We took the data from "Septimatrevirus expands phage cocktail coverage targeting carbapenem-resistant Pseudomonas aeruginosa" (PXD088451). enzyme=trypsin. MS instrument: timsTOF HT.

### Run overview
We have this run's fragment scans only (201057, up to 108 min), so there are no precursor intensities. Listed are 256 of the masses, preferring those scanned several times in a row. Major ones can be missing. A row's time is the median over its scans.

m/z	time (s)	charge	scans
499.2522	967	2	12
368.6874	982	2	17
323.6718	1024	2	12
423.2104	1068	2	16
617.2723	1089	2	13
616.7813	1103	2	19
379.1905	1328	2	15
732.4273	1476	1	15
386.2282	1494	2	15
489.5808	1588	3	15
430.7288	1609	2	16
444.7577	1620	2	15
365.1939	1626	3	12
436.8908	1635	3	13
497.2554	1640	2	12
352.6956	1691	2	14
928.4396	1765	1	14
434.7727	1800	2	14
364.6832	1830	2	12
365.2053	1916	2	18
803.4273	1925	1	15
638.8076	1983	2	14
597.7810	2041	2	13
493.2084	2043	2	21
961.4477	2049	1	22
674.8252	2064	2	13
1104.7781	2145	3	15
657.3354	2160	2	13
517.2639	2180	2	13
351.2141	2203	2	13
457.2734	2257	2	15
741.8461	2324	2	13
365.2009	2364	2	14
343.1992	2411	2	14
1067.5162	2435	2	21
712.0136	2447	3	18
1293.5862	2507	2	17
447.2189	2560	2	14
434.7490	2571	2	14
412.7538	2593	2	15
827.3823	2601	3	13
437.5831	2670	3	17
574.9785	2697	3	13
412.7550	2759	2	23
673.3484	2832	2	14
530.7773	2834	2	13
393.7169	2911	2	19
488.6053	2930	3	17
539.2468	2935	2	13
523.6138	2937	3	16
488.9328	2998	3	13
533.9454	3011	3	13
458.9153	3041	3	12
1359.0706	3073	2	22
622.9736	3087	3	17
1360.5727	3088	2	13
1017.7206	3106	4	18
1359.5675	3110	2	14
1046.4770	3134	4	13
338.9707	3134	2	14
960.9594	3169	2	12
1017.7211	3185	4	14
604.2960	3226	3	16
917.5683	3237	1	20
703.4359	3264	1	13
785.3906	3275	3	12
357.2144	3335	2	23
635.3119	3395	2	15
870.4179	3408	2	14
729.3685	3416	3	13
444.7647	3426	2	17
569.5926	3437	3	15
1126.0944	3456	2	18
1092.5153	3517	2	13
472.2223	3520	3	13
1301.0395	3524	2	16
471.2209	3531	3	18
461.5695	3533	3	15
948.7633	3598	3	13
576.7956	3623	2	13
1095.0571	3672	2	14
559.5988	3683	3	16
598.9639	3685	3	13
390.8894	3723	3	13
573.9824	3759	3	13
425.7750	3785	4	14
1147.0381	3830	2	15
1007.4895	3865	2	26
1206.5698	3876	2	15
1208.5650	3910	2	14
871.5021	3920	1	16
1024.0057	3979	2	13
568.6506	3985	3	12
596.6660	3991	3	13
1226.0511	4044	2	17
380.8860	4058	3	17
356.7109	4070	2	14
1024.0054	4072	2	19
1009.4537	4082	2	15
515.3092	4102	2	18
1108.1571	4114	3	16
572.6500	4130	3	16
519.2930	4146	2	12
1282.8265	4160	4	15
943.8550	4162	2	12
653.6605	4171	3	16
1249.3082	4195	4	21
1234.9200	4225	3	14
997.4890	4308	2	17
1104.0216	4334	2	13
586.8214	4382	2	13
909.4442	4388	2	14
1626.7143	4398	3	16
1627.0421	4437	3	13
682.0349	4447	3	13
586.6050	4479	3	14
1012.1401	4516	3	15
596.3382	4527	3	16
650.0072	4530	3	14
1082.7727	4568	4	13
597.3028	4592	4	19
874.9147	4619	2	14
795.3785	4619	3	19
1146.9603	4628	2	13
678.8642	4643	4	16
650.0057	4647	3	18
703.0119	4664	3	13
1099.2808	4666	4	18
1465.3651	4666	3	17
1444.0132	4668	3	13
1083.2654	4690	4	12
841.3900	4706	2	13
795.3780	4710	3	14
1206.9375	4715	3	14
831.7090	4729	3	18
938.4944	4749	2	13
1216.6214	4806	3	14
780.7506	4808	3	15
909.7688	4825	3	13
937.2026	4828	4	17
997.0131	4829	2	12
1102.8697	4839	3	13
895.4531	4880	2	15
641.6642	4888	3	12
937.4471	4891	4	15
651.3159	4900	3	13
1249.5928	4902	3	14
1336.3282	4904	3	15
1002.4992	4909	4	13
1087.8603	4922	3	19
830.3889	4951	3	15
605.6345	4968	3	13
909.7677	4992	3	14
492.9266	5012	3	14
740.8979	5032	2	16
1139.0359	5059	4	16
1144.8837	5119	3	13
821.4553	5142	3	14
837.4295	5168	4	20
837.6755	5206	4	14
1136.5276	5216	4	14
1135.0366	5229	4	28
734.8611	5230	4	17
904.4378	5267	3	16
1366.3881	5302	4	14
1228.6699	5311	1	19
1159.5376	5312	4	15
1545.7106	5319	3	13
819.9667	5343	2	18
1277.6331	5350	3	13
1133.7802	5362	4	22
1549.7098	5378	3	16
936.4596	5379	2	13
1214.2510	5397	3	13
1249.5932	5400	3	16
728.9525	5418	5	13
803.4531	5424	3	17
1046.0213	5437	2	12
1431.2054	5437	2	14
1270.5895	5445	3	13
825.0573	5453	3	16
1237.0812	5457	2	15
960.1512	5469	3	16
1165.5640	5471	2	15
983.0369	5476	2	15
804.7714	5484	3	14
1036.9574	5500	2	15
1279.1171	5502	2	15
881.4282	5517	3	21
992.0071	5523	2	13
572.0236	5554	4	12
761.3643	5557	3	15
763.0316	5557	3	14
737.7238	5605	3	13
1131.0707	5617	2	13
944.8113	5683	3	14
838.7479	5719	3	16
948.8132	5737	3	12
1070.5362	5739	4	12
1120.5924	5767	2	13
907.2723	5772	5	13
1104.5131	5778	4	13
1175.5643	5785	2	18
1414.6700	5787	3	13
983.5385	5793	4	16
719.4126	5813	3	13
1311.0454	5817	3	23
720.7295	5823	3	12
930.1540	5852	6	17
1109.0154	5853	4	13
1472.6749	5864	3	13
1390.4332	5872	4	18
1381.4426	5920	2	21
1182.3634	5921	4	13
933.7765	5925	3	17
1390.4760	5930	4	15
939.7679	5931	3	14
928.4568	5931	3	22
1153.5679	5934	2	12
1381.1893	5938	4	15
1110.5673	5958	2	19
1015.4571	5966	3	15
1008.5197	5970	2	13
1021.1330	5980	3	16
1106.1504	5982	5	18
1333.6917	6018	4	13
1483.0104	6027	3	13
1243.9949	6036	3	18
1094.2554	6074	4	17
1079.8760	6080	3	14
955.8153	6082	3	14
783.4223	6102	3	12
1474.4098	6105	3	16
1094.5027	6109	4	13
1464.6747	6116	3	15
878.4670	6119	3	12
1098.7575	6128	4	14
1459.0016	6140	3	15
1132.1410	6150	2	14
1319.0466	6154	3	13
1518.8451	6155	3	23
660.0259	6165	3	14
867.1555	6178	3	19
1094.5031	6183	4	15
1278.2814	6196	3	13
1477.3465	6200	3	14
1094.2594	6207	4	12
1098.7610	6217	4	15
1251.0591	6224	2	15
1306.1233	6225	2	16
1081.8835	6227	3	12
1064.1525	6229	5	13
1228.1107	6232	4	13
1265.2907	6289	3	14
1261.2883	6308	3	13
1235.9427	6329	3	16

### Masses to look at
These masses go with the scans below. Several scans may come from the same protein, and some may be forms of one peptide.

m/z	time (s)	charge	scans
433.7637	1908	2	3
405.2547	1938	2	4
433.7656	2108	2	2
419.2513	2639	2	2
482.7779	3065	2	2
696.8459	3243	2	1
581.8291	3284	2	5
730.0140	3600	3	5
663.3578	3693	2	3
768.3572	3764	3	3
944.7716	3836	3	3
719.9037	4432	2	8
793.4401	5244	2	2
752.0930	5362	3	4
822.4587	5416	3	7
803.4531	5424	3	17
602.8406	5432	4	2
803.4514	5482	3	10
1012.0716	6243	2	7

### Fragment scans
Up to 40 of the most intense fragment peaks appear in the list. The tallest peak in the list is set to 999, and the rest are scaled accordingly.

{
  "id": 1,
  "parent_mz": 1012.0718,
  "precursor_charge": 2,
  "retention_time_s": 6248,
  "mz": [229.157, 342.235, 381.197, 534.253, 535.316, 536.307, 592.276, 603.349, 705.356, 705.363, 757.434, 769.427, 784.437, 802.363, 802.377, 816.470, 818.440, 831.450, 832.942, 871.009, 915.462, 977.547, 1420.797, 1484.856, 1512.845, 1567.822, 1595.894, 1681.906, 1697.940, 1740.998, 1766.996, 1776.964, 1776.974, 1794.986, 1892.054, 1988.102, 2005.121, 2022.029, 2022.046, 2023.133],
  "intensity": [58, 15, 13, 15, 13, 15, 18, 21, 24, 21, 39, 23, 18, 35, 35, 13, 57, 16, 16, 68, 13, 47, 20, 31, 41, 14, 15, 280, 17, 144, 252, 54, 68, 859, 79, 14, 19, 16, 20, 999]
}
Proposed peptide: GPQPPDILKPTYIFGGIPL, 0.99
From: Uncharacterized protein (A0A6M4B9T0, Pseudomonas phage Epa15)
Annotation:
mz,ion
2023.133,precursor
1794.986,b17
1681.906,b16
1766.996,a17
1740.998,y16
1892.054,b18
871.009,y16++
229.157,y2
818.440,b8
1776.964,b17-H2O
705.356,b7
603.349,y6
1420.797,b13
592.276,b6
784.437,b14++
832.942,b16-NH3++
342.235,y3
536.307,PPDIL internal
1567.822,b14

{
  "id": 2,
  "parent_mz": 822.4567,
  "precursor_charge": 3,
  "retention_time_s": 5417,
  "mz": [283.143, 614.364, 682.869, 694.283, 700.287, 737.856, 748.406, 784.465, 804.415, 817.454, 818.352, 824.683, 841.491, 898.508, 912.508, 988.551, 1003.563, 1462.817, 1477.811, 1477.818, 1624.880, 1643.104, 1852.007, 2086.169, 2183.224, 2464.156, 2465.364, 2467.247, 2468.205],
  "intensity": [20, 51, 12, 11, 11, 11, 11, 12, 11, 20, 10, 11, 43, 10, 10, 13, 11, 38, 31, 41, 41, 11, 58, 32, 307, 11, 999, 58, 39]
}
Proposed peptide: GPQPPDILK[Carbamidomethyl]PTYIFGGIPLTQR, 0.35
From: Uncharacterized protein (A0A6M4B9T0, Pseudomonas phage Epa15), if the peptide is right
Annotation:
mz,ion
2465.364,precursor
2183.224,y19
1852.007,b17
614.364,y5
841.491,y8
1624.880,b14
1462.817,y13
2086.169,y18
1477.811,b13
283.143,b3
988.551,y9
784.465,y7
682.869,b12++
1003.563,b9

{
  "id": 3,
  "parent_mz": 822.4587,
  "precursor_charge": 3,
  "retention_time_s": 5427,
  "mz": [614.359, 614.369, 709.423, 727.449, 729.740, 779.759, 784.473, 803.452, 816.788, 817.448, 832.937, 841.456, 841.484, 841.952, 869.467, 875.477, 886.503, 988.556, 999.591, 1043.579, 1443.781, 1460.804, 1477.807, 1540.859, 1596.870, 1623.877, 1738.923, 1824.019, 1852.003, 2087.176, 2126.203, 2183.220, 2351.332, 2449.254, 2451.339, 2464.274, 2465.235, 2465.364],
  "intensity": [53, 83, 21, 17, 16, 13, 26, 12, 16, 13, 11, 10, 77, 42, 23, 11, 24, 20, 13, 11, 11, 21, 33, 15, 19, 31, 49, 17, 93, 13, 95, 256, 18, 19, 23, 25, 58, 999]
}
Proposed peptide: GPQPPDILK[Carbamidomethyl]PTYIFGGIPLTQR, 0.20; alternatively GPQPPD[Carbamidomethyl]ILKPTYIFGGIPLTQR, 0.10; alternatively [Carbamidomethyl]-GPQPPDILKPTYIFGGIPLTQR, 0.10
From: Uncharacterized protein (A0A6M4B9T0, Pseudomonas phage Epa15), if the peptide is right
Annotation, assuming the first:
mz,ion
2465.364,precursor
2183.220,y19
1852.003,b17
841.484,y8
614.359,y5
1738.923,b16
1477.807,b13
784.473,y7
1460.804,b13-NH3
709.423,y6-H2O
988.556,y9
727.449,y6
1824.019,a17
816.788,precursor-NH3+++
803.452,y21+++
1043.579,y18++
832.937,b15-NH3++
841.456,b15++

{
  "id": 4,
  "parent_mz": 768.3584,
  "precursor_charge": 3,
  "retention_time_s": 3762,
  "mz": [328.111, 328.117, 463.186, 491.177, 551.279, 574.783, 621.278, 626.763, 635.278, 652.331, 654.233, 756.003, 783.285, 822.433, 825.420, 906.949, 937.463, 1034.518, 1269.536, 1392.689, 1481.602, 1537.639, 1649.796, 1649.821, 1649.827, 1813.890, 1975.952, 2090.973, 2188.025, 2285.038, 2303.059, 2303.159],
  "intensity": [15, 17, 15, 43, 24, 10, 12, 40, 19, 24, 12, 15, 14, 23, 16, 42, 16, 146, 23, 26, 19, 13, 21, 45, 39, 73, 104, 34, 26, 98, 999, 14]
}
Proposed peptide: DPDYYEKPFNPDGITPGSYK, 0.99
From: Uncharacterized protein (A0A6M4B9T0, Pseudomonas phage Epa15)
Annotation:
mz,ion
2303.059,precursor
1034.518,y10
1975.952,y17
1649.821,y15
491.177,b4
906.949,y16++
626.763,b10-NH3++
2090.973,y18
1392.689,y13
2188.025,y19
652.331,y6
551.279,y5
822.433,y8
1269.536,b10
635.278,b10++
1481.602,b12
825.420,y15++
937.463,y9
328.111,b3
463.186,a4
783.285,b6
654.233,b5
574.783,y11++

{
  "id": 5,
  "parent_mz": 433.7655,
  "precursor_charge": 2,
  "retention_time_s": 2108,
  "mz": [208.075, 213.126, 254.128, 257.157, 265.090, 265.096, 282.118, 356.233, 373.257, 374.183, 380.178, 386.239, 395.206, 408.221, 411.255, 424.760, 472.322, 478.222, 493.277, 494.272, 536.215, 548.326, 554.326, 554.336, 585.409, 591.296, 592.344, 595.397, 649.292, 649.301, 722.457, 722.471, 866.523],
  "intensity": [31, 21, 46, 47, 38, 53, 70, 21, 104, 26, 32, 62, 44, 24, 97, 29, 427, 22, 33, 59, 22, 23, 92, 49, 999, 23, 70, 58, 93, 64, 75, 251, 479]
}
Proposed peptide: [Carbamidomethyl]-SHLVVVR, 0.70; alternatively SH[Carbamidomethyl]LVVVR, 0.15
From: Uncharacterized protein (A0A6M4B9T0, Pseudomonas phage Epa15)
Annotation, assuming the first:
mz,ion
585.409,y5
866.523,precursor
472.322,y4
722.471,y6
373.257,y3
282.118,b2
494.272,b4
257.157,y2-NH3
254.128,a2
395.206,b3
424.760,precursor-H2O++
356.233,y3-NH3

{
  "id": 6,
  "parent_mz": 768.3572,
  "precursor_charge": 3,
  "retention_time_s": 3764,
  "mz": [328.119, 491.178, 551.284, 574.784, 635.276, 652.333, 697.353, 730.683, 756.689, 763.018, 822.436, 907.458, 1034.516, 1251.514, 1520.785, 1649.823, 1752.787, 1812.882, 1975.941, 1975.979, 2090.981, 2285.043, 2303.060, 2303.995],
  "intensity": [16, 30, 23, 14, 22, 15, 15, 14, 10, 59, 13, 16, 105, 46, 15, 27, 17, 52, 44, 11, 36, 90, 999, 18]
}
The same precursor as scan 4 and at about the same time. The peaks in common include that scan's y5, y6, y8, y10, y11++, y15, y17 and y18.
Proposed peptide: DPDYYEKPFNPDGITPGSYK, 0.99
From: Uncharacterized protein (A0A6M4B9T0, Pseudomonas phage Epa15)
Annotation:
mz,ion
2303.060,precursor
1034.516,y10
1812.882,y16
1975.941,y17
2090.981,y18
491.178,b4
1649.823,y15
551.284,y5
635.276,b10++
1752.787,b15
328.119,b3
652.333,y6
1520.785,y14
574.784,y11++
822.436,y8

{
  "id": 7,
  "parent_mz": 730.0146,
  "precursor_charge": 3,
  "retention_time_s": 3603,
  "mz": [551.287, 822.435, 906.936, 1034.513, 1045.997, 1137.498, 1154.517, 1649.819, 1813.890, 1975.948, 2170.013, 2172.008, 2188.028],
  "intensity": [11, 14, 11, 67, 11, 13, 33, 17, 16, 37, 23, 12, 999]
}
Compared with scan 6, this peptide measures about 115.03 Da lighter. The peaks in common include scan 6's y5, y8, y10, y15 and y17.
Proposed peptide: PDYYEKPFNPDGITPGSYK, 0.90
From: Uncharacterized protein (A0A6M4B9T0, Pseudomonas phage Epa15)
Annotation:
mz,ion
2188.028,precursor
1034.513,y10
1975.948,y17
1154.517,b9
1649.819,y15
822.435,y8
1137.498,b9-NH3
551.287,y5
1045.997,y18++
906.936,y16++

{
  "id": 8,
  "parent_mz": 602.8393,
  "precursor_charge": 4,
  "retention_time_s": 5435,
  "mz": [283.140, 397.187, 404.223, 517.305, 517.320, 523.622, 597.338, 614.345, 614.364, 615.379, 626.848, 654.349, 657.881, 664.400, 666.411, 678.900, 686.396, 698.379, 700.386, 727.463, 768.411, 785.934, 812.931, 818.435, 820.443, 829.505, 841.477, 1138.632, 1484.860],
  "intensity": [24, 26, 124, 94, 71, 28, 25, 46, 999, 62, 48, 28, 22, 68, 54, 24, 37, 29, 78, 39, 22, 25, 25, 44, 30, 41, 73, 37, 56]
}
Proposed peptide: GPQPPDILKPTYIFGGIPLTQR, 0.90
From: Uncharacterized protein (A0A6M4B9T0, Pseudomonas phage Epa15)
Annotation:
mz,ion
614.364,y5
404.223,y3
517.305,y4
841.477,y8
664.400,PPDILK internal
818.435,b8
654.349,b12++
597.338,y5-NH3
812.931,b15++
283.140,b3

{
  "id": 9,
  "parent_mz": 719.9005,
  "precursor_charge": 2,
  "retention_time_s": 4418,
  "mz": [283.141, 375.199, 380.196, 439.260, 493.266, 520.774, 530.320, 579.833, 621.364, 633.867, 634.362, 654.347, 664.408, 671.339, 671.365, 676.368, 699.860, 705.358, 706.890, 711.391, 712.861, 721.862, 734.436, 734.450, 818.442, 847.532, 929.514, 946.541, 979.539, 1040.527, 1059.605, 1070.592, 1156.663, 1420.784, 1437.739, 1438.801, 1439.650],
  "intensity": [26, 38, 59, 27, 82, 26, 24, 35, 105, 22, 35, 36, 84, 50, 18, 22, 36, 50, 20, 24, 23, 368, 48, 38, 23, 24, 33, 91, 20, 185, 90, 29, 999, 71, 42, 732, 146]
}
Against scan 1, the neutral mass is about 584.34 Da lighter. Shared peaks include that scan's b7 and b8. Shifted by that mass: that scan's y16 to 1156.663 (y10 here).
Proposed peptide: GPQPPDILKPTYI, 0.99
From: Uncharacterized protein (A0A6M4B9T0, Pseudomonas phage Epa15)
Annotation:
mz,ion
1156.663,y10
1438.801,precursor
621.364,y5
946.541,b9
1059.605,y9
664.408,PPDILK internal
493.266,y4
380.196,b4
705.358,b7
734.450,y6
654.347,b12++
634.362,y11-NH3++
929.514,b9-NH3
283.141,b3
847.532,y7
711.391,precursor-NH3++
818.442,b8
633.867,y11-H2O++

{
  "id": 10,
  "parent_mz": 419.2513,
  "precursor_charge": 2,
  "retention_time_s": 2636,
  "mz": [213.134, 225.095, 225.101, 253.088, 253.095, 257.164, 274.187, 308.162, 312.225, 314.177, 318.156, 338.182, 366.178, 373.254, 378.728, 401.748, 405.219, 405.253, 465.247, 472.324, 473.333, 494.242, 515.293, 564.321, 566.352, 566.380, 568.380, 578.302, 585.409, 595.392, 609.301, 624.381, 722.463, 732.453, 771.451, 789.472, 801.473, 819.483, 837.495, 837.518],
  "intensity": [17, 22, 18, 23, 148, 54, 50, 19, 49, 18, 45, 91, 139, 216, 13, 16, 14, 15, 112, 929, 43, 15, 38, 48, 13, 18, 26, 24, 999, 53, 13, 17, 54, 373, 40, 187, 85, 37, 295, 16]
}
Proposed peptide: [Formyl]-SHLVVVR, 0.55; alternatively S[Formyl]HLVVVR, 0.30
From: Uncharacterized protein (A0A6M4B9T0, Pseudomonas phage Epa15)
Annotation, assuming the first:
mz,ion
585.409,y5
472.324,y4
837.495,precursor
373.254,y3
253.095,b2
366.178,b3
465.247,b4
338.182,a3
257.164,y2-NH3
722.463,y6
274.187,y2
564.321,b5
568.380,y5-NH3
225.101,a2

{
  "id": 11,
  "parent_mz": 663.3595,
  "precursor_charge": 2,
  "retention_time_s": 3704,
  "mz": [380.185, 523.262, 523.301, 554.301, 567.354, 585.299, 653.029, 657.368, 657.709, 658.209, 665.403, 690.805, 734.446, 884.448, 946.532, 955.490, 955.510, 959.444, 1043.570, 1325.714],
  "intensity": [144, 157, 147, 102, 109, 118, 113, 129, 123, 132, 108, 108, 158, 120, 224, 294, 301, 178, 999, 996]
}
Against scan 9, this peptide measures about 113.08 Da lighter. Shared peaks include that scan's b9. Shifted by that mass: scan 9's y4 to 380.185 (y3 here), y7 to 734.446 (y6 here).
Proposed peptide: GPQPPDILKPTY, 0.70
From: Uncharacterized protein (A0A6M4B9T0, Pseudomonas phage Epa15), if the peptide is right
Annotation:
mz,ion
1043.570,b10
1325.714,precursor
946.532,b9
734.446,y6
380.185,y3
567.354,PDILK internal

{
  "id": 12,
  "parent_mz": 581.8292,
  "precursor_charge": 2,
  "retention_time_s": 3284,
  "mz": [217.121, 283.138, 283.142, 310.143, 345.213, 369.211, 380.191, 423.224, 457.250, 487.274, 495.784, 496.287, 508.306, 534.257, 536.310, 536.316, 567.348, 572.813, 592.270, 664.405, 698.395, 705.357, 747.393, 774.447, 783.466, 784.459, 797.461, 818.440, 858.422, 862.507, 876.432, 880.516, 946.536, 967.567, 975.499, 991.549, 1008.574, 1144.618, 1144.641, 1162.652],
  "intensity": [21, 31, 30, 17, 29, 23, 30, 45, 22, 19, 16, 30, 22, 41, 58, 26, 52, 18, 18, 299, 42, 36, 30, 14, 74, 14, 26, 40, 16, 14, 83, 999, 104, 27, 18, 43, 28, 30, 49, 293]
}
Relative to scan 9, this peptide measures about 276.14 Da lighter. Shared peaks include that scan's b3, b4, b7, b8 and b9. Moved by the same mass: that scan's y4 to 217.121 (y2 here), y5 to 345.213 (y3 here), y9 to 783.466 (y7 here), y10 to 880.516 (y8 here).
Proposed peptide: GPQPPDILKPT, 0.99
From: Uncharacterized protein (A0A6M4B9T0, Pseudomonas phage Epa15)
Annotation:
mz,ion
880.516,y8
664.405,PPDILK internal
1162.652,precursor
946.536,b9
783.466,y7
536.310,PPDIL internal
567.348,PDILK internal
423.224,PPDI internal
991.549,y9-NH3
818.440,b8
705.357,b7
283.138,b3
380.191,b4
345.213,y3
1008.574,y9
217.121,y2
572.813,precursor-H2O++
592.270,b6
495.784,y9-H2O++
862.507,y8-H2O

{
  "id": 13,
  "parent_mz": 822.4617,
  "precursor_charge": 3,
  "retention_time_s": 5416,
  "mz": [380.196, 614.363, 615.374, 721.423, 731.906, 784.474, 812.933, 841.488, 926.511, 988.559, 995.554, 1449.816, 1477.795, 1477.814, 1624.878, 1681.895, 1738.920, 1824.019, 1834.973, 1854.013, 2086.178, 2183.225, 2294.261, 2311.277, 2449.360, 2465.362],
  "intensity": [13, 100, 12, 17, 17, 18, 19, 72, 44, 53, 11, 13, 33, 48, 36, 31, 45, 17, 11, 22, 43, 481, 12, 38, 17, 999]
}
Proposed peptide: GPQPPDILK[Carbamidomethyl]PTYIFGGIPLTQR, 0.35
From: Uncharacterized protein (A0A6M4B9T0, Pseudomonas phage Epa15), if the peptide is right
Annotation:
mz,ion
2465.362,precursor
2183.225,y19
614.363,y5
841.488,y8
988.559,y9
1477.814,b13
1738.920,b16
926.511,b17++
2086.178,y18
2311.277,y20
1624.878,b14
1681.895,b15
812.933,b14++
784.474,y7
721.423,PPDILK[Carbamidomethyl] internal
731.906,y13++
1449.816,a13
380.196,b4
2294.261,y20-NH3
1834.973,b17-NH3

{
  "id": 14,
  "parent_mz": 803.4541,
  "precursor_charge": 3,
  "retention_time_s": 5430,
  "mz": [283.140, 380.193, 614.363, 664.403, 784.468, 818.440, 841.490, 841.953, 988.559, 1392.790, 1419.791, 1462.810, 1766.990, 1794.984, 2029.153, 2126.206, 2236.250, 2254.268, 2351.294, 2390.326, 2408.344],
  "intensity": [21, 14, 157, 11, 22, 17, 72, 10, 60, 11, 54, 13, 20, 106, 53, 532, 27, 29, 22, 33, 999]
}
The same neutral mass as scan 8, at another charge and at about the same time. The peaks in common include scan 8's b3, b8, y5 and y8.
Proposed peptide: GPQPPDILKPTYIFGGIPLTQR, 0.90
From: Uncharacterized protein (A0A6M4B9T0, Pseudomonas phage Epa15)
Annotation:
mz,ion
2408.344,precursor
2126.206,y19
614.363,y5
1794.984,b17
841.490,y8
988.559,y9
2029.153,y18
2254.268,y20
2236.250,y20-H2O
784.468,y7
283.140,b3
1766.990,a17
818.440,b8
380.193,b4
1462.810,y13
664.403,PPDILK internal

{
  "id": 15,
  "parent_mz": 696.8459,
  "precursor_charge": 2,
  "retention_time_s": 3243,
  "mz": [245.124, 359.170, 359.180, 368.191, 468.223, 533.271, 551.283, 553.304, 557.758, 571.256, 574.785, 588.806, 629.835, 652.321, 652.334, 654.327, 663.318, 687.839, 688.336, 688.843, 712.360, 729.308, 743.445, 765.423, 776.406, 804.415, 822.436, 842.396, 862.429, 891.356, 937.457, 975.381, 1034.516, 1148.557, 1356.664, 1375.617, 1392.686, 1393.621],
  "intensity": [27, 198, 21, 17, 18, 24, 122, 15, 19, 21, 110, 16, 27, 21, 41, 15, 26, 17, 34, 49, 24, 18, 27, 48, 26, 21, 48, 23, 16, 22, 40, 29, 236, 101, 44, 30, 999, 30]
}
Against scan 7, the neutral mass is about 795.34 Da lighter. Recurring here: scan 7's y5, y8 and y10. Moved by the same mass: that scan's b9 to 359.170 (b3 here).
Proposed peptide: PFNPDGITPGSYK, 0.99
From: Uncharacterized protein (A0A6M4B9T0, Pseudomonas phage Epa15)
Annotation:
mz,ion
1392.686,precursor
1034.516,y10
359.170,b3
551.283,y5
574.785,y11++
1148.557,y11
688.843,precursor-NH3++ iso1
822.436,y8
765.423,y7
652.334,y6
937.457,y9
688.336,precursor-NH3++
245.124,b2
533.271,y5-H2O
842.396,b8
804.415,y8-H2O
571.256,b5
687.839,precursor-H2O++

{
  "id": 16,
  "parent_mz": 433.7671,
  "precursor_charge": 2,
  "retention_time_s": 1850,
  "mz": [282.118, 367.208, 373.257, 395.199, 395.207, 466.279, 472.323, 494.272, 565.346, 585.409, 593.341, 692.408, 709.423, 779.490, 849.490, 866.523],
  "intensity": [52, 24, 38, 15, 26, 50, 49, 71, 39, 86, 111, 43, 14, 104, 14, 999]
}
Proposed peptide: SH[Carbamidomethyl]LVVVR, 0.90
From: Uncharacterized protein (A0A6M4B9T0, Pseudomonas phage Epa15)
Annotation:
mz,ion
866.523,precursor
593.341,b5
779.490,y6
585.409,y5
494.272,b4
282.118,b2
466.279,a4
472.323,y4
692.408,b6
565.346,a5
373.257,y3
395.207,b3
367.208,a3

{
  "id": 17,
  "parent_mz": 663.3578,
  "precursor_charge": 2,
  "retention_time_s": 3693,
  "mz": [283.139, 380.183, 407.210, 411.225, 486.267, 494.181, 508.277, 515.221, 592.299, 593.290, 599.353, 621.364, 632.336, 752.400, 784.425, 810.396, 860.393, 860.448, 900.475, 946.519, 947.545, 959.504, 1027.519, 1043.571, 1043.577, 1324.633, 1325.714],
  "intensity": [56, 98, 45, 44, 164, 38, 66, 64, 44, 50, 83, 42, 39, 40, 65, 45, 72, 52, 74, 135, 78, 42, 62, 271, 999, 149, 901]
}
Relative to scan 9, this peptide measures about 113.09 Da lighter. Recurring here: scan 9's b3 and b9. Moved by the same mass: scan 9's y4 to 380.183 (y3 here), y5 to 508.277 (y4 here), y6 to 621.364 (y5 here).
Proposed peptide: GPQPPDILKPTY, 0.90
From: Uncharacterized protein (A0A6M4B9T0, Pseudomonas phage Epa15)
Annotation:
mz,ion
1043.577,b10
1325.714,precursor
946.519,b9
380.183,y3
508.277,y4
283.139,b3
621.364,y5

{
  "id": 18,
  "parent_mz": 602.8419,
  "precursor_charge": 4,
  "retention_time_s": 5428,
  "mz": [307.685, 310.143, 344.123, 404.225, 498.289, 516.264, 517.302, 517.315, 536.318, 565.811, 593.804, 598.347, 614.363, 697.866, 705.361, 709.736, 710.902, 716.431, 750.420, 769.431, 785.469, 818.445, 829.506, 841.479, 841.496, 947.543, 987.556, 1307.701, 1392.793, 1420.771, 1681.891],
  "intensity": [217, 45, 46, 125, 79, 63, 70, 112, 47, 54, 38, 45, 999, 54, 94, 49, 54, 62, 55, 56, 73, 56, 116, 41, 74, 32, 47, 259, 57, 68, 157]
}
Same neutral mass as scan 14, in a different charge state and at about the same time. The peaks in common include that scan's b8, y5 and y8.
Proposed peptide: GPQPPDILKPTYIFGGIPLTQR, 0.90
From: Uncharacterized protein (A0A6M4B9T0, Pseudomonas phage Epa15)
Annotation:
mz,ion
614.363,y5
1307.701,b12
307.685,y5++
1681.891,b16
404.225,y3
517.315,y4
705.361,b7
841.496,y8
1420.771,b13
1392.793,a13
818.445,b8
710.902,b13++
310.143,PPD internal
598.347,precursor-H2O++++

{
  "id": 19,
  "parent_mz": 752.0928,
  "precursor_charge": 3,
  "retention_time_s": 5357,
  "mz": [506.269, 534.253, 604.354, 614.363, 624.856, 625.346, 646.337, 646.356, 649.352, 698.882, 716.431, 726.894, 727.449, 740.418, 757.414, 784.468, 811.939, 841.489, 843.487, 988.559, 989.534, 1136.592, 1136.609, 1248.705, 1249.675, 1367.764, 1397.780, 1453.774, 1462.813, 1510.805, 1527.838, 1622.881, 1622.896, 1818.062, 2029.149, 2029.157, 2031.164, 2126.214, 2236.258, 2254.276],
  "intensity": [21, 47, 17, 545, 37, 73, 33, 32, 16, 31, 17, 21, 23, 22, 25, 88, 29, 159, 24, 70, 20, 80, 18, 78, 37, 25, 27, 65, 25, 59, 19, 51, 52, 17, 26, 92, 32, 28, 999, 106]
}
Compared with scan 18, this peptide measures about 154.08 Da lighter. The peaks in common include that scan's y5 and y8. Shifted by that mass: that scan's b16 to 1527.838 (b14 here).
Proposed peptide: QPPDILKPTYIFGGIPLTQR, 0.90
From: Uncharacterized protein (A0A6M4B9T0, Pseudomonas phage Epa15)
Annotation:
mz,ion
614.363,y5
841.489,y8
2254.276,precursor
784.468,y7
1136.592,b10-NH3
1248.705,b11-H2O
625.346,b11-NH3++
988.559,y9
1453.774,b13-NH3
1510.805,b14-NH3
1622.896,b15-H2O
534.253,b5-NH3
624.856,b11-H2O++
1249.675,b11-NH3
646.356,b6-H2O
698.882,b12-NH3++
2126.214,y19
2029.149,y18
1462.813,y13
843.487,y15-H2O++
727.449,y6
726.894,b13-H2O++
1527.838,b14

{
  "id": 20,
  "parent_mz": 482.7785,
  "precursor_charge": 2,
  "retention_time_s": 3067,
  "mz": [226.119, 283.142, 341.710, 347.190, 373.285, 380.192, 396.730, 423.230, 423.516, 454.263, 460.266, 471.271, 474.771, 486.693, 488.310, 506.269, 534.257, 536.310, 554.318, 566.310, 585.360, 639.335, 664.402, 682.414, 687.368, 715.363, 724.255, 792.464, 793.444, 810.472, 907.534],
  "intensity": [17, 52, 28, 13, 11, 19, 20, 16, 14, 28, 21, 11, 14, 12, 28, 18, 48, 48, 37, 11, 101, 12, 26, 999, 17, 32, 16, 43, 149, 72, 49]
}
Relative to scan 12, the neutral mass is about 198.10 Da lighter. The peaks in common include scan 12's b3 and b4. Shifted by that mass: scan 12's y7 to 585.360 (y5 here), y8 to 682.414 (y6 here), y9 to 810.472 (y7 here).
Proposed peptide: GPQPPDILK, 0.99
From: Uncharacterized protein (A0A6M4B9T0, Pseudomonas phage Epa15)
Annotation:
mz,ion
682.414,y6
793.444,y7-NH3
585.360,y5
810.472,y7
283.142,b3
907.534,y8
536.310,PPDIL internal
792.464,y7-H2O
341.710,y6++
454.263,y8++
488.310,y4
664.402,y6-H2O
396.730,y7-H2O++
380.192,b4
226.119,PQ internal
373.285,y3

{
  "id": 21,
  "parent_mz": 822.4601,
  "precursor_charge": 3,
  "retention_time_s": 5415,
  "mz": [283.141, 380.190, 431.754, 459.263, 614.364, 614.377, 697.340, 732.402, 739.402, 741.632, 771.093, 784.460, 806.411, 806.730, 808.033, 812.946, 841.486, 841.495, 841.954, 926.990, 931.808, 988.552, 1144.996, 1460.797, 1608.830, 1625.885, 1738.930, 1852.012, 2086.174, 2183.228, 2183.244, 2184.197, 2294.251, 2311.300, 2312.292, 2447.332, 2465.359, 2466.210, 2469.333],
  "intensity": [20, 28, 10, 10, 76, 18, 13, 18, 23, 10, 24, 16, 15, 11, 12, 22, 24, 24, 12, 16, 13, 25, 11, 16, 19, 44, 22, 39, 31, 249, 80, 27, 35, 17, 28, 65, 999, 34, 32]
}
Proposed peptide: GPQPPDILK[Carbamidomethyl]PTYIFGGIPLTQR, 0.35
From: Uncharacterized protein (A0A6M4B9T0, Pseudomonas phage Epa15), if the peptide is right
Annotation:
mz,ion
2465.359,precursor
2183.228,y19
614.364,y5
1852.012,b17
2294.251,y20-NH3
2086.174,y18
380.190,b4
2312.292,y20 iso1
988.552,y9
841.486,y8
739.402,b13++
812.946,b14++
1738.930,b16
283.141,b3
2311.300,y20
784.460,y7
1460.797,b13-NH3

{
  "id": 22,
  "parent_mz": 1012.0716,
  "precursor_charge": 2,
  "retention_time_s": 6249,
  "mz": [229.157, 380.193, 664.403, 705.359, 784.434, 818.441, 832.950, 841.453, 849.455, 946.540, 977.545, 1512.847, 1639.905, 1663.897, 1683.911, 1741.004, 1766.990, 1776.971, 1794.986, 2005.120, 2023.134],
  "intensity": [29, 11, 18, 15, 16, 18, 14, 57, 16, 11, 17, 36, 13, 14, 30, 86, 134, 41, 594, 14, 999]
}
The same precursor as scan 1 and at about the same time. Recurring here: scan 1's b7, b8, b14++, b17, y2 and y16.
Proposed peptide: GPQPPDILKPTYIFGGIPL, 0.90
From: Uncharacterized protein (A0A6M4B9T0, Pseudomonas phage Epa15)
Annotation:
mz,ion
2023.134,precursor
1794.986,b17
1766.990,a17
1741.004,y16
841.453,b16++
1776.971,b17-H2O
229.157,y2
664.403,PPDILK internal
818.441,b8
784.434,b14++
705.359,b7
1663.897,b16-H2O
832.950,b16-NH3++
380.193,b4
946.540,b9

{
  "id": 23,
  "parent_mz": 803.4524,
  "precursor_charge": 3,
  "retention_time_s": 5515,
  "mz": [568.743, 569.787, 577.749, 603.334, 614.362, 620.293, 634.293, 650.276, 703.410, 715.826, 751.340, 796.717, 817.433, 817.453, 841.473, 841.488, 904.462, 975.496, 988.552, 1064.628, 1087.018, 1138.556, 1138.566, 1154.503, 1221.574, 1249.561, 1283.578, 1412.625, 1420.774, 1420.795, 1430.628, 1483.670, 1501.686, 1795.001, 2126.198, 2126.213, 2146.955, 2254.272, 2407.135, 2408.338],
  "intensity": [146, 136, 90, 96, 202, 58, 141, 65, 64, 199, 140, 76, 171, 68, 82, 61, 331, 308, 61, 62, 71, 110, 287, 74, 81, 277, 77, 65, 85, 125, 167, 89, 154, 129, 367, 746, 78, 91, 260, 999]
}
The same neutral mass as scan 18, at another charge. The peaks in common include that scan's b13, y5 and y8.
Proposed peptide: GPQPPDILKPTYIFGGIPLTQR, 0.60
From: Uncharacterized protein (A0A6M4B9T0, Pseudomonas phage Epa15), if the peptide is right
Annotation:
mz,ion
2408.338,precursor
2126.198,y19
614.362,y5
1795.001,b17
2254.272,y20
1420.774,b13
841.488,y8
988.552,y9
Likely also present: YAFTDHFNASLYASDVEDVLK/3 at m/z 802.38, with y5 603.334, y7 817.433, y8 904.462, y9 975.496, y10 1138.566, b12 1430.628

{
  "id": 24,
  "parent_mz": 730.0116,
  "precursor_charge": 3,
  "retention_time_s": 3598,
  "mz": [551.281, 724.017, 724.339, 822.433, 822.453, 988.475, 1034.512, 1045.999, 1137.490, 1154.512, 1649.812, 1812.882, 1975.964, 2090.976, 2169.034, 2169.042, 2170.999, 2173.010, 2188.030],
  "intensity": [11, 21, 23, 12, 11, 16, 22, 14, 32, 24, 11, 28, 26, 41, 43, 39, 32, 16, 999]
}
Same precursor as scan 7 and at about the same time. Recurring here: that scan's b9, y5, y8, y10, y15, y17 and y18++.
Proposed peptide: PDYYEKPFNPDGITPGSYK, 0.90
From: Uncharacterized protein (A0A6M4B9T0, Pseudomonas phage Epa15)
Annotation:
mz,ion
2188.030,precursor
2090.976,y18
1137.490,b9-NH3
1812.882,y16
1975.964,y17
1154.512,b9
724.339,precursor-NH3+++
1034.512,y10
724.017,precursor-H2O+++
988.475,y17++
1045.999,y18++
822.433,y8
1649.812,y15
551.281,y5

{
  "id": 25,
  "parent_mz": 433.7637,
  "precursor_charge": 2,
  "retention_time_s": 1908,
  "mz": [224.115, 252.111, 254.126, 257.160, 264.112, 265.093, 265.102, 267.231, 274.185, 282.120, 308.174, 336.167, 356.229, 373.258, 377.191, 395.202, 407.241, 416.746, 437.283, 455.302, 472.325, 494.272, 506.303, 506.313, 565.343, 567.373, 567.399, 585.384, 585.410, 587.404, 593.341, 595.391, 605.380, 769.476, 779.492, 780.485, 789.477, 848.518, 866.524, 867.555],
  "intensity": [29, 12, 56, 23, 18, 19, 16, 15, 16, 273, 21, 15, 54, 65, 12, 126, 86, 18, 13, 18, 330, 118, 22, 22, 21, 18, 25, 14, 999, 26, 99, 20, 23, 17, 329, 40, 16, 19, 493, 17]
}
Same precursor as scan 16. The peaks in common include scan 16's b2, b3, b4, b5, y3, y4, y5 and y6.
Proposed peptide: SH[Carbamidomethyl]LVVVR, 0.85
From: Uncharacterized protein (A0A6M4B9T0, Pseudomonas phage Epa15)
Annotation:
mz,ion
585.410,y5
866.524,precursor
472.325,y4
779.492,y6
282.120,b2
395.202,b3
494.272,b4
593.341,b5
407.241,H[Carbamidomethyl]LV internal
373.258,y3
254.126,a2
356.229,y3-NH3
257.160,y2-NH3
506.313,H[Carbamidomethyl]LVV internal
308.174,H[Carbamidomethyl]L internal
565.343,a5
455.302,y4-NH3
264.112,b2-H2O
274.185,y2
377.191,b3-H2O

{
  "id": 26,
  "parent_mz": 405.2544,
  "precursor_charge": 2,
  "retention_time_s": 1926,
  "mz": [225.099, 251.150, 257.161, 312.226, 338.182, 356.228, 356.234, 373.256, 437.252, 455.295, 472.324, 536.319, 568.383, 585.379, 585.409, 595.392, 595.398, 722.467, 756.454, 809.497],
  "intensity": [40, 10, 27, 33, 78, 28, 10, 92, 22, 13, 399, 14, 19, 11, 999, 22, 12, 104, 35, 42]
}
Relative to scan 25, this peptide measures about 57.02 Da lighter. Recurring here: that scan's y3, y4 and y5. Moved by the same mass: scan 25's b2 to 225.099, b3 to 338.182, b4 to 437.252, b5 to 536.319, y6 to 722.467.
Proposed peptide: SHLVVVR, 0.99
From: Uncharacterized protein (A0A6M4B9T0, Pseudomonas phage Epa15)
Annotation:
mz,ion
585.409,y5
472.324,y4
722.467,y6
373.256,y3
338.182,b3
809.497,precursor
225.099,b2
312.226,LVV internal
356.228,y3-NH3
257.161,y2-NH3
437.252,b4
568.383,y5-NH3
536.319,b5
455.295,y4-NH3
251.150,HL internal

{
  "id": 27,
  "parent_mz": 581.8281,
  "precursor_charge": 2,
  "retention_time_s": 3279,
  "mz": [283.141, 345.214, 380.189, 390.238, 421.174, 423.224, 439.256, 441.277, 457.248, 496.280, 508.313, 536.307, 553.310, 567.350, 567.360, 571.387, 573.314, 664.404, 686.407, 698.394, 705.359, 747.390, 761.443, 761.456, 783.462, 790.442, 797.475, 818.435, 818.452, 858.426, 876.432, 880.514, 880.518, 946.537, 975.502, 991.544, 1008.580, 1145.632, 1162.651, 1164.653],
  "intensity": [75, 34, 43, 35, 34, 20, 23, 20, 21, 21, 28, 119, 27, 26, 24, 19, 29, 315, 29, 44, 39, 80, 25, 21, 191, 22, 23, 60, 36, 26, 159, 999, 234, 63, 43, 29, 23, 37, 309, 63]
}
The same precursor as scan 12 and at about the same time. Recurring here: scan 12's b4, b7, b8, b9, y3, y7, y8 and y9.
Proposed peptide: GPQPPDILKPT, 0.99
From: Uncharacterized protein (A0A6M4B9T0, Pseudomonas phage Epa15)
Annotation:
mz,ion
880.514,y8
664.404,PPDILK internal
1162.651,precursor
783.462,y7
536.307,PPDIL internal
283.141,b3
946.537,b9
818.435,b8
380.189,b4
705.359,b7
345.214,y3
686.407,y6
991.544,y9-NH3
573.314,precursor-NH3++
553.310,y10++
567.350,PDILK internal
439.256,PDIL internal
1008.580,y9
790.442,a8
496.280,y9-NH3++
441.277,y4-NH3
423.224,PPDI internal
571.387,y5

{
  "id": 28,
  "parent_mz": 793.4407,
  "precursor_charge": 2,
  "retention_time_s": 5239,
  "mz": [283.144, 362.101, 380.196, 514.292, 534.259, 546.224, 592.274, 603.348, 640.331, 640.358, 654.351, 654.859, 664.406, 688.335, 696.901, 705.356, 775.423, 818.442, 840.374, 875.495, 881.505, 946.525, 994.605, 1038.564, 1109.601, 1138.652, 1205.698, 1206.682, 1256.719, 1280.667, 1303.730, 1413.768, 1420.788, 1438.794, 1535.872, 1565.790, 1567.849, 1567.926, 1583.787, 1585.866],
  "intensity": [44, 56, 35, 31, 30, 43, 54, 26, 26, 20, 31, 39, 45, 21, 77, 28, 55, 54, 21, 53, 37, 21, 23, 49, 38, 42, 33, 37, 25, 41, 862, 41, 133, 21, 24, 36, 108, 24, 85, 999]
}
Relative to scan 9, the neutral mass is about 147.08 Da heavier. Shared peaks include scan 9's b3, b4, b7, b8, b9 and b12++. Moved by the same mass: scan 9's y7 to 994.605 (y8 here), y9 to 1206.682 (y10 here), y10 to 1303.730 (y11 here).
Proposed peptide: GPQPPDILKPTYIF, 0.99
From: Uncharacterized protein (A0A6M4B9T0, Pseudomonas phage Epa15)
Annotation:
mz,ion
1585.866,precursor
1303.730,y11
1420.788,b13
592.274,b6
818.442,b8
664.406,PPDILK internal
283.144,b3
1413.768,y12-H2O
1206.682,y10
881.505,y7
380.196,b4
654.351,b12++
705.356,b7
640.331,y5
994.605,y8
946.525,b9
688.335,b7-NH3

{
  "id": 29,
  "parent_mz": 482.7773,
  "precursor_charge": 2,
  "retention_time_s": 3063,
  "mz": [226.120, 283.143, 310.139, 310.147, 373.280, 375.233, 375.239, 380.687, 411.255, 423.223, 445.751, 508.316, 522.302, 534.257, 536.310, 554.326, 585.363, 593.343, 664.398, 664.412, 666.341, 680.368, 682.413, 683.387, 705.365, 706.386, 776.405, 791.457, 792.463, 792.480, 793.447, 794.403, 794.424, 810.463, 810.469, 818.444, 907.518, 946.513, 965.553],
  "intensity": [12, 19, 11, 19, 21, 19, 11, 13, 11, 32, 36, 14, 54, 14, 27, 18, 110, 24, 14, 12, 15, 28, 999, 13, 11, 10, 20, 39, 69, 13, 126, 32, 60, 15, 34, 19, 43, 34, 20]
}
The same precursor as scan 20 and at about the same time. Shared peaks include scan 20's b3, y3, y5, y6, y7 and y8.
Proposed peptide: GPQPPDILK, 0.99
From: Uncharacterized protein (A0A6M4B9T0, Pseudomonas phage Epa15)
Annotation:
mz,ion
682.413,y6
793.447,y7-NH3
585.363,y5
792.463,y7-H2O
907.518,y8
445.751,y8-NH3++
810.469,y7
423.223,PPDI internal
536.310,PPDIL internal
373.280,y3
283.143,b3
818.444,b8
664.398,y6-H2O
226.120,PQ internal
310.139,PPD internal
705.365,b7

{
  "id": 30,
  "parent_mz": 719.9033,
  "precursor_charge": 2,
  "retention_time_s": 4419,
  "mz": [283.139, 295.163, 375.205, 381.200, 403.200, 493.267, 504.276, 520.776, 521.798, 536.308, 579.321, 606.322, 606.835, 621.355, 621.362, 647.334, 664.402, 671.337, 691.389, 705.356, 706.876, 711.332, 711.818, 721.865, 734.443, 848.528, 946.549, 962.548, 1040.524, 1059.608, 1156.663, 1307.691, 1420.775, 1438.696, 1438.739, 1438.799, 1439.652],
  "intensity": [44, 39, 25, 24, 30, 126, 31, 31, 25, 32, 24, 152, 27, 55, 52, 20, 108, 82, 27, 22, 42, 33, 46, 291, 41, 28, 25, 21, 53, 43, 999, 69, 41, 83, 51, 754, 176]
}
The same precursor as scan 9 and at about the same time. The peaks in common include scan 9's b3, b7, b9, y4, y5, y6, y9 and y10.
Proposed peptide: GPQPPDILKPTYI, 0.99
From: Uncharacterized protein (A0A6M4B9T0, Pseudomonas phage Epa15)
Annotation:
mz,ion
1156.663,y10
1438.799,precursor
493.267,y4
664.402,PPDILK internal
1307.691,b12
621.362,y5
283.139,b3
1059.608,y9
734.443,y6
295.163,y2
536.308,PPDIL internal
691.389,y12++
946.549,b9
521.798,y9-NH3++
705.356,b7
962.548,y8

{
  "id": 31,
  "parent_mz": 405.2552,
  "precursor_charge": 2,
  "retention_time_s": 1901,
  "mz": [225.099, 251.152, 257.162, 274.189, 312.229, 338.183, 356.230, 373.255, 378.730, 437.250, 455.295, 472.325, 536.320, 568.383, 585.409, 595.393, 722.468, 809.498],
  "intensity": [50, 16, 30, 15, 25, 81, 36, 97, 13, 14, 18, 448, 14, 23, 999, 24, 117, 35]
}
Same precursor as scan 26 and at about the same time. Shared peaks include scan 26's b2, b3, b4, b5, y3, y4, y5 and y6.
Proposed peptide: SHLVVVR, 0.99
From: Uncharacterized protein (A0A6M4B9T0, Pseudomonas phage Epa15)
Annotation:
mz,ion
585.409,y5
472.325,y4
722.468,y6
373.255,y3
338.183,b3
225.099,b2
356.230,y3-NH3
809.498,precursor
257.162,y2-NH3
312.229,LVV internal
568.383,y5-NH3
455.295,y4-NH3
251.152,HL internal
274.189,y2
536.320,b5
437.250,b4

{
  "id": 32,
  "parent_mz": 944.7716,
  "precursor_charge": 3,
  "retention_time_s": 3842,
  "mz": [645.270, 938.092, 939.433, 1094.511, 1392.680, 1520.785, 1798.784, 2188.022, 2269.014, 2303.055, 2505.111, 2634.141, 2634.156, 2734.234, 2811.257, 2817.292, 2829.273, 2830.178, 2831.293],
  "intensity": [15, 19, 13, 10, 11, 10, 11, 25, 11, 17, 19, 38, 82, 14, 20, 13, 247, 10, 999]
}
Compared with scan 4, this peptide measures about 529.24 Da heavier. The peaks in common include that scan's y13 and y19. Moved by the same mass: scan 4's b10 to 1798.784 (b15 here).
Proposed peptide: VVESDDPDYYEKPFNPDGITPGSYK, 0.90
From: Uncharacterized protein (A0A6M4B9T0, Pseudomonas phage Epa15)
Annotation:
mz,ion
2634.156,y23
2188.022,y19
2505.111,y22
2303.055,y20
645.270,b6
1798.784,b15
1392.680,y13
1094.511,y19++
1520.785,y14

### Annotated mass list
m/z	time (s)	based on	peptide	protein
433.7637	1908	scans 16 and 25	SH[Carbamidomethyl]LVVVR	Uncharacterized protein (A0A6M4B9T0)
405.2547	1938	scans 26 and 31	SHLVVVR	Uncharacterized protein (A0A6M4B9T0)
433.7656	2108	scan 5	[Carbamidomethyl]-SHLVVVR (site uncertain)	Uncharacterized protein (A0A6M4B9T0)
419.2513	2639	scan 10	[Formyl]-SHLVVVR (site uncertain)	Uncharacterized protein (A0A6M4B9T0)
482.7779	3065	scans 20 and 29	GPQPPDILK	Uncharacterized protein (A0A6M4B9T0)
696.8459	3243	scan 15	PFNPDGITPGSYK	Uncharacterized protein (A0A6M4B9T0)
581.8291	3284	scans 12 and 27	GPQPPDILKPT	Uncharacterized protein (A0A6M4B9T0)
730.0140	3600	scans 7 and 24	PDYYEKPFNPDGITPGSYK	Uncharacterized protein (A0A6M4B9T0)
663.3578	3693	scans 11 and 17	GPQPPDILKPTY	Uncharacterized protein (A0A6M4B9T0)
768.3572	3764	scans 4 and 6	DPDYYEKPFNPDGITPGSYK	Uncharacterized protein (A0A6M4B9T0)
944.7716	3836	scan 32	VVESDDPDYYEKPFNPDGITPGSYK	Uncharacterized protein (A0A6M4B9T0)
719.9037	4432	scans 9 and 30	GPQPPDILKPTYI	Uncharacterized protein (A0A6M4B9T0)
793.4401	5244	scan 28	GPQPPDILKPTYIF	Uncharacterized protein (A0A6M4B9T0)
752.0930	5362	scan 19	QPPDILKPTYIFGGIPLTQR	Uncharacterized protein (A0A6M4B9T0)
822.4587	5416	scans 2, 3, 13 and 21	GPQPPDILK[Carbamidomethyl]PTYIFGGIPLTQR (only a guess)	Uncharacterized protein (A0A6M4B9T0), if the peptide is right
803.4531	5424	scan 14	GPQPPDILKPTYIFGGIPLTQR	Uncharacterized protein (A0A6M4B9T0)
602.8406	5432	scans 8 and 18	GPQPPDILKPTYIFGGIPLTQR	Uncharacterized protein (A0A6M4B9T0)
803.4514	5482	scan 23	GPQPPDILKPTYIFGGIPLTQR (uncertain)	Uncharacterized protein (A0A6M4B9T0), if the peptide is right
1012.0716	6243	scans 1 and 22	GPQPPDILKPTYIFGGIPL	Uncharacterized protein (A0A6M4B9T0)

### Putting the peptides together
- Scans 1, 4, 5, 6, 7, 8, 9, 10, 12, 14, 15, 16, 17, 18, 19, 20, 22, 24, 25, 26, 27, 28, 29, 30, 31 and 32: 13 peptides of Uncharacterized protein (A0A6M4B9T0, Pseudomonas phage Epa15). These scans cover residues 187-211 and 254-282 of its 765 residues. Scans 2, 3, 11, 13, 21 and 23 may belong here too.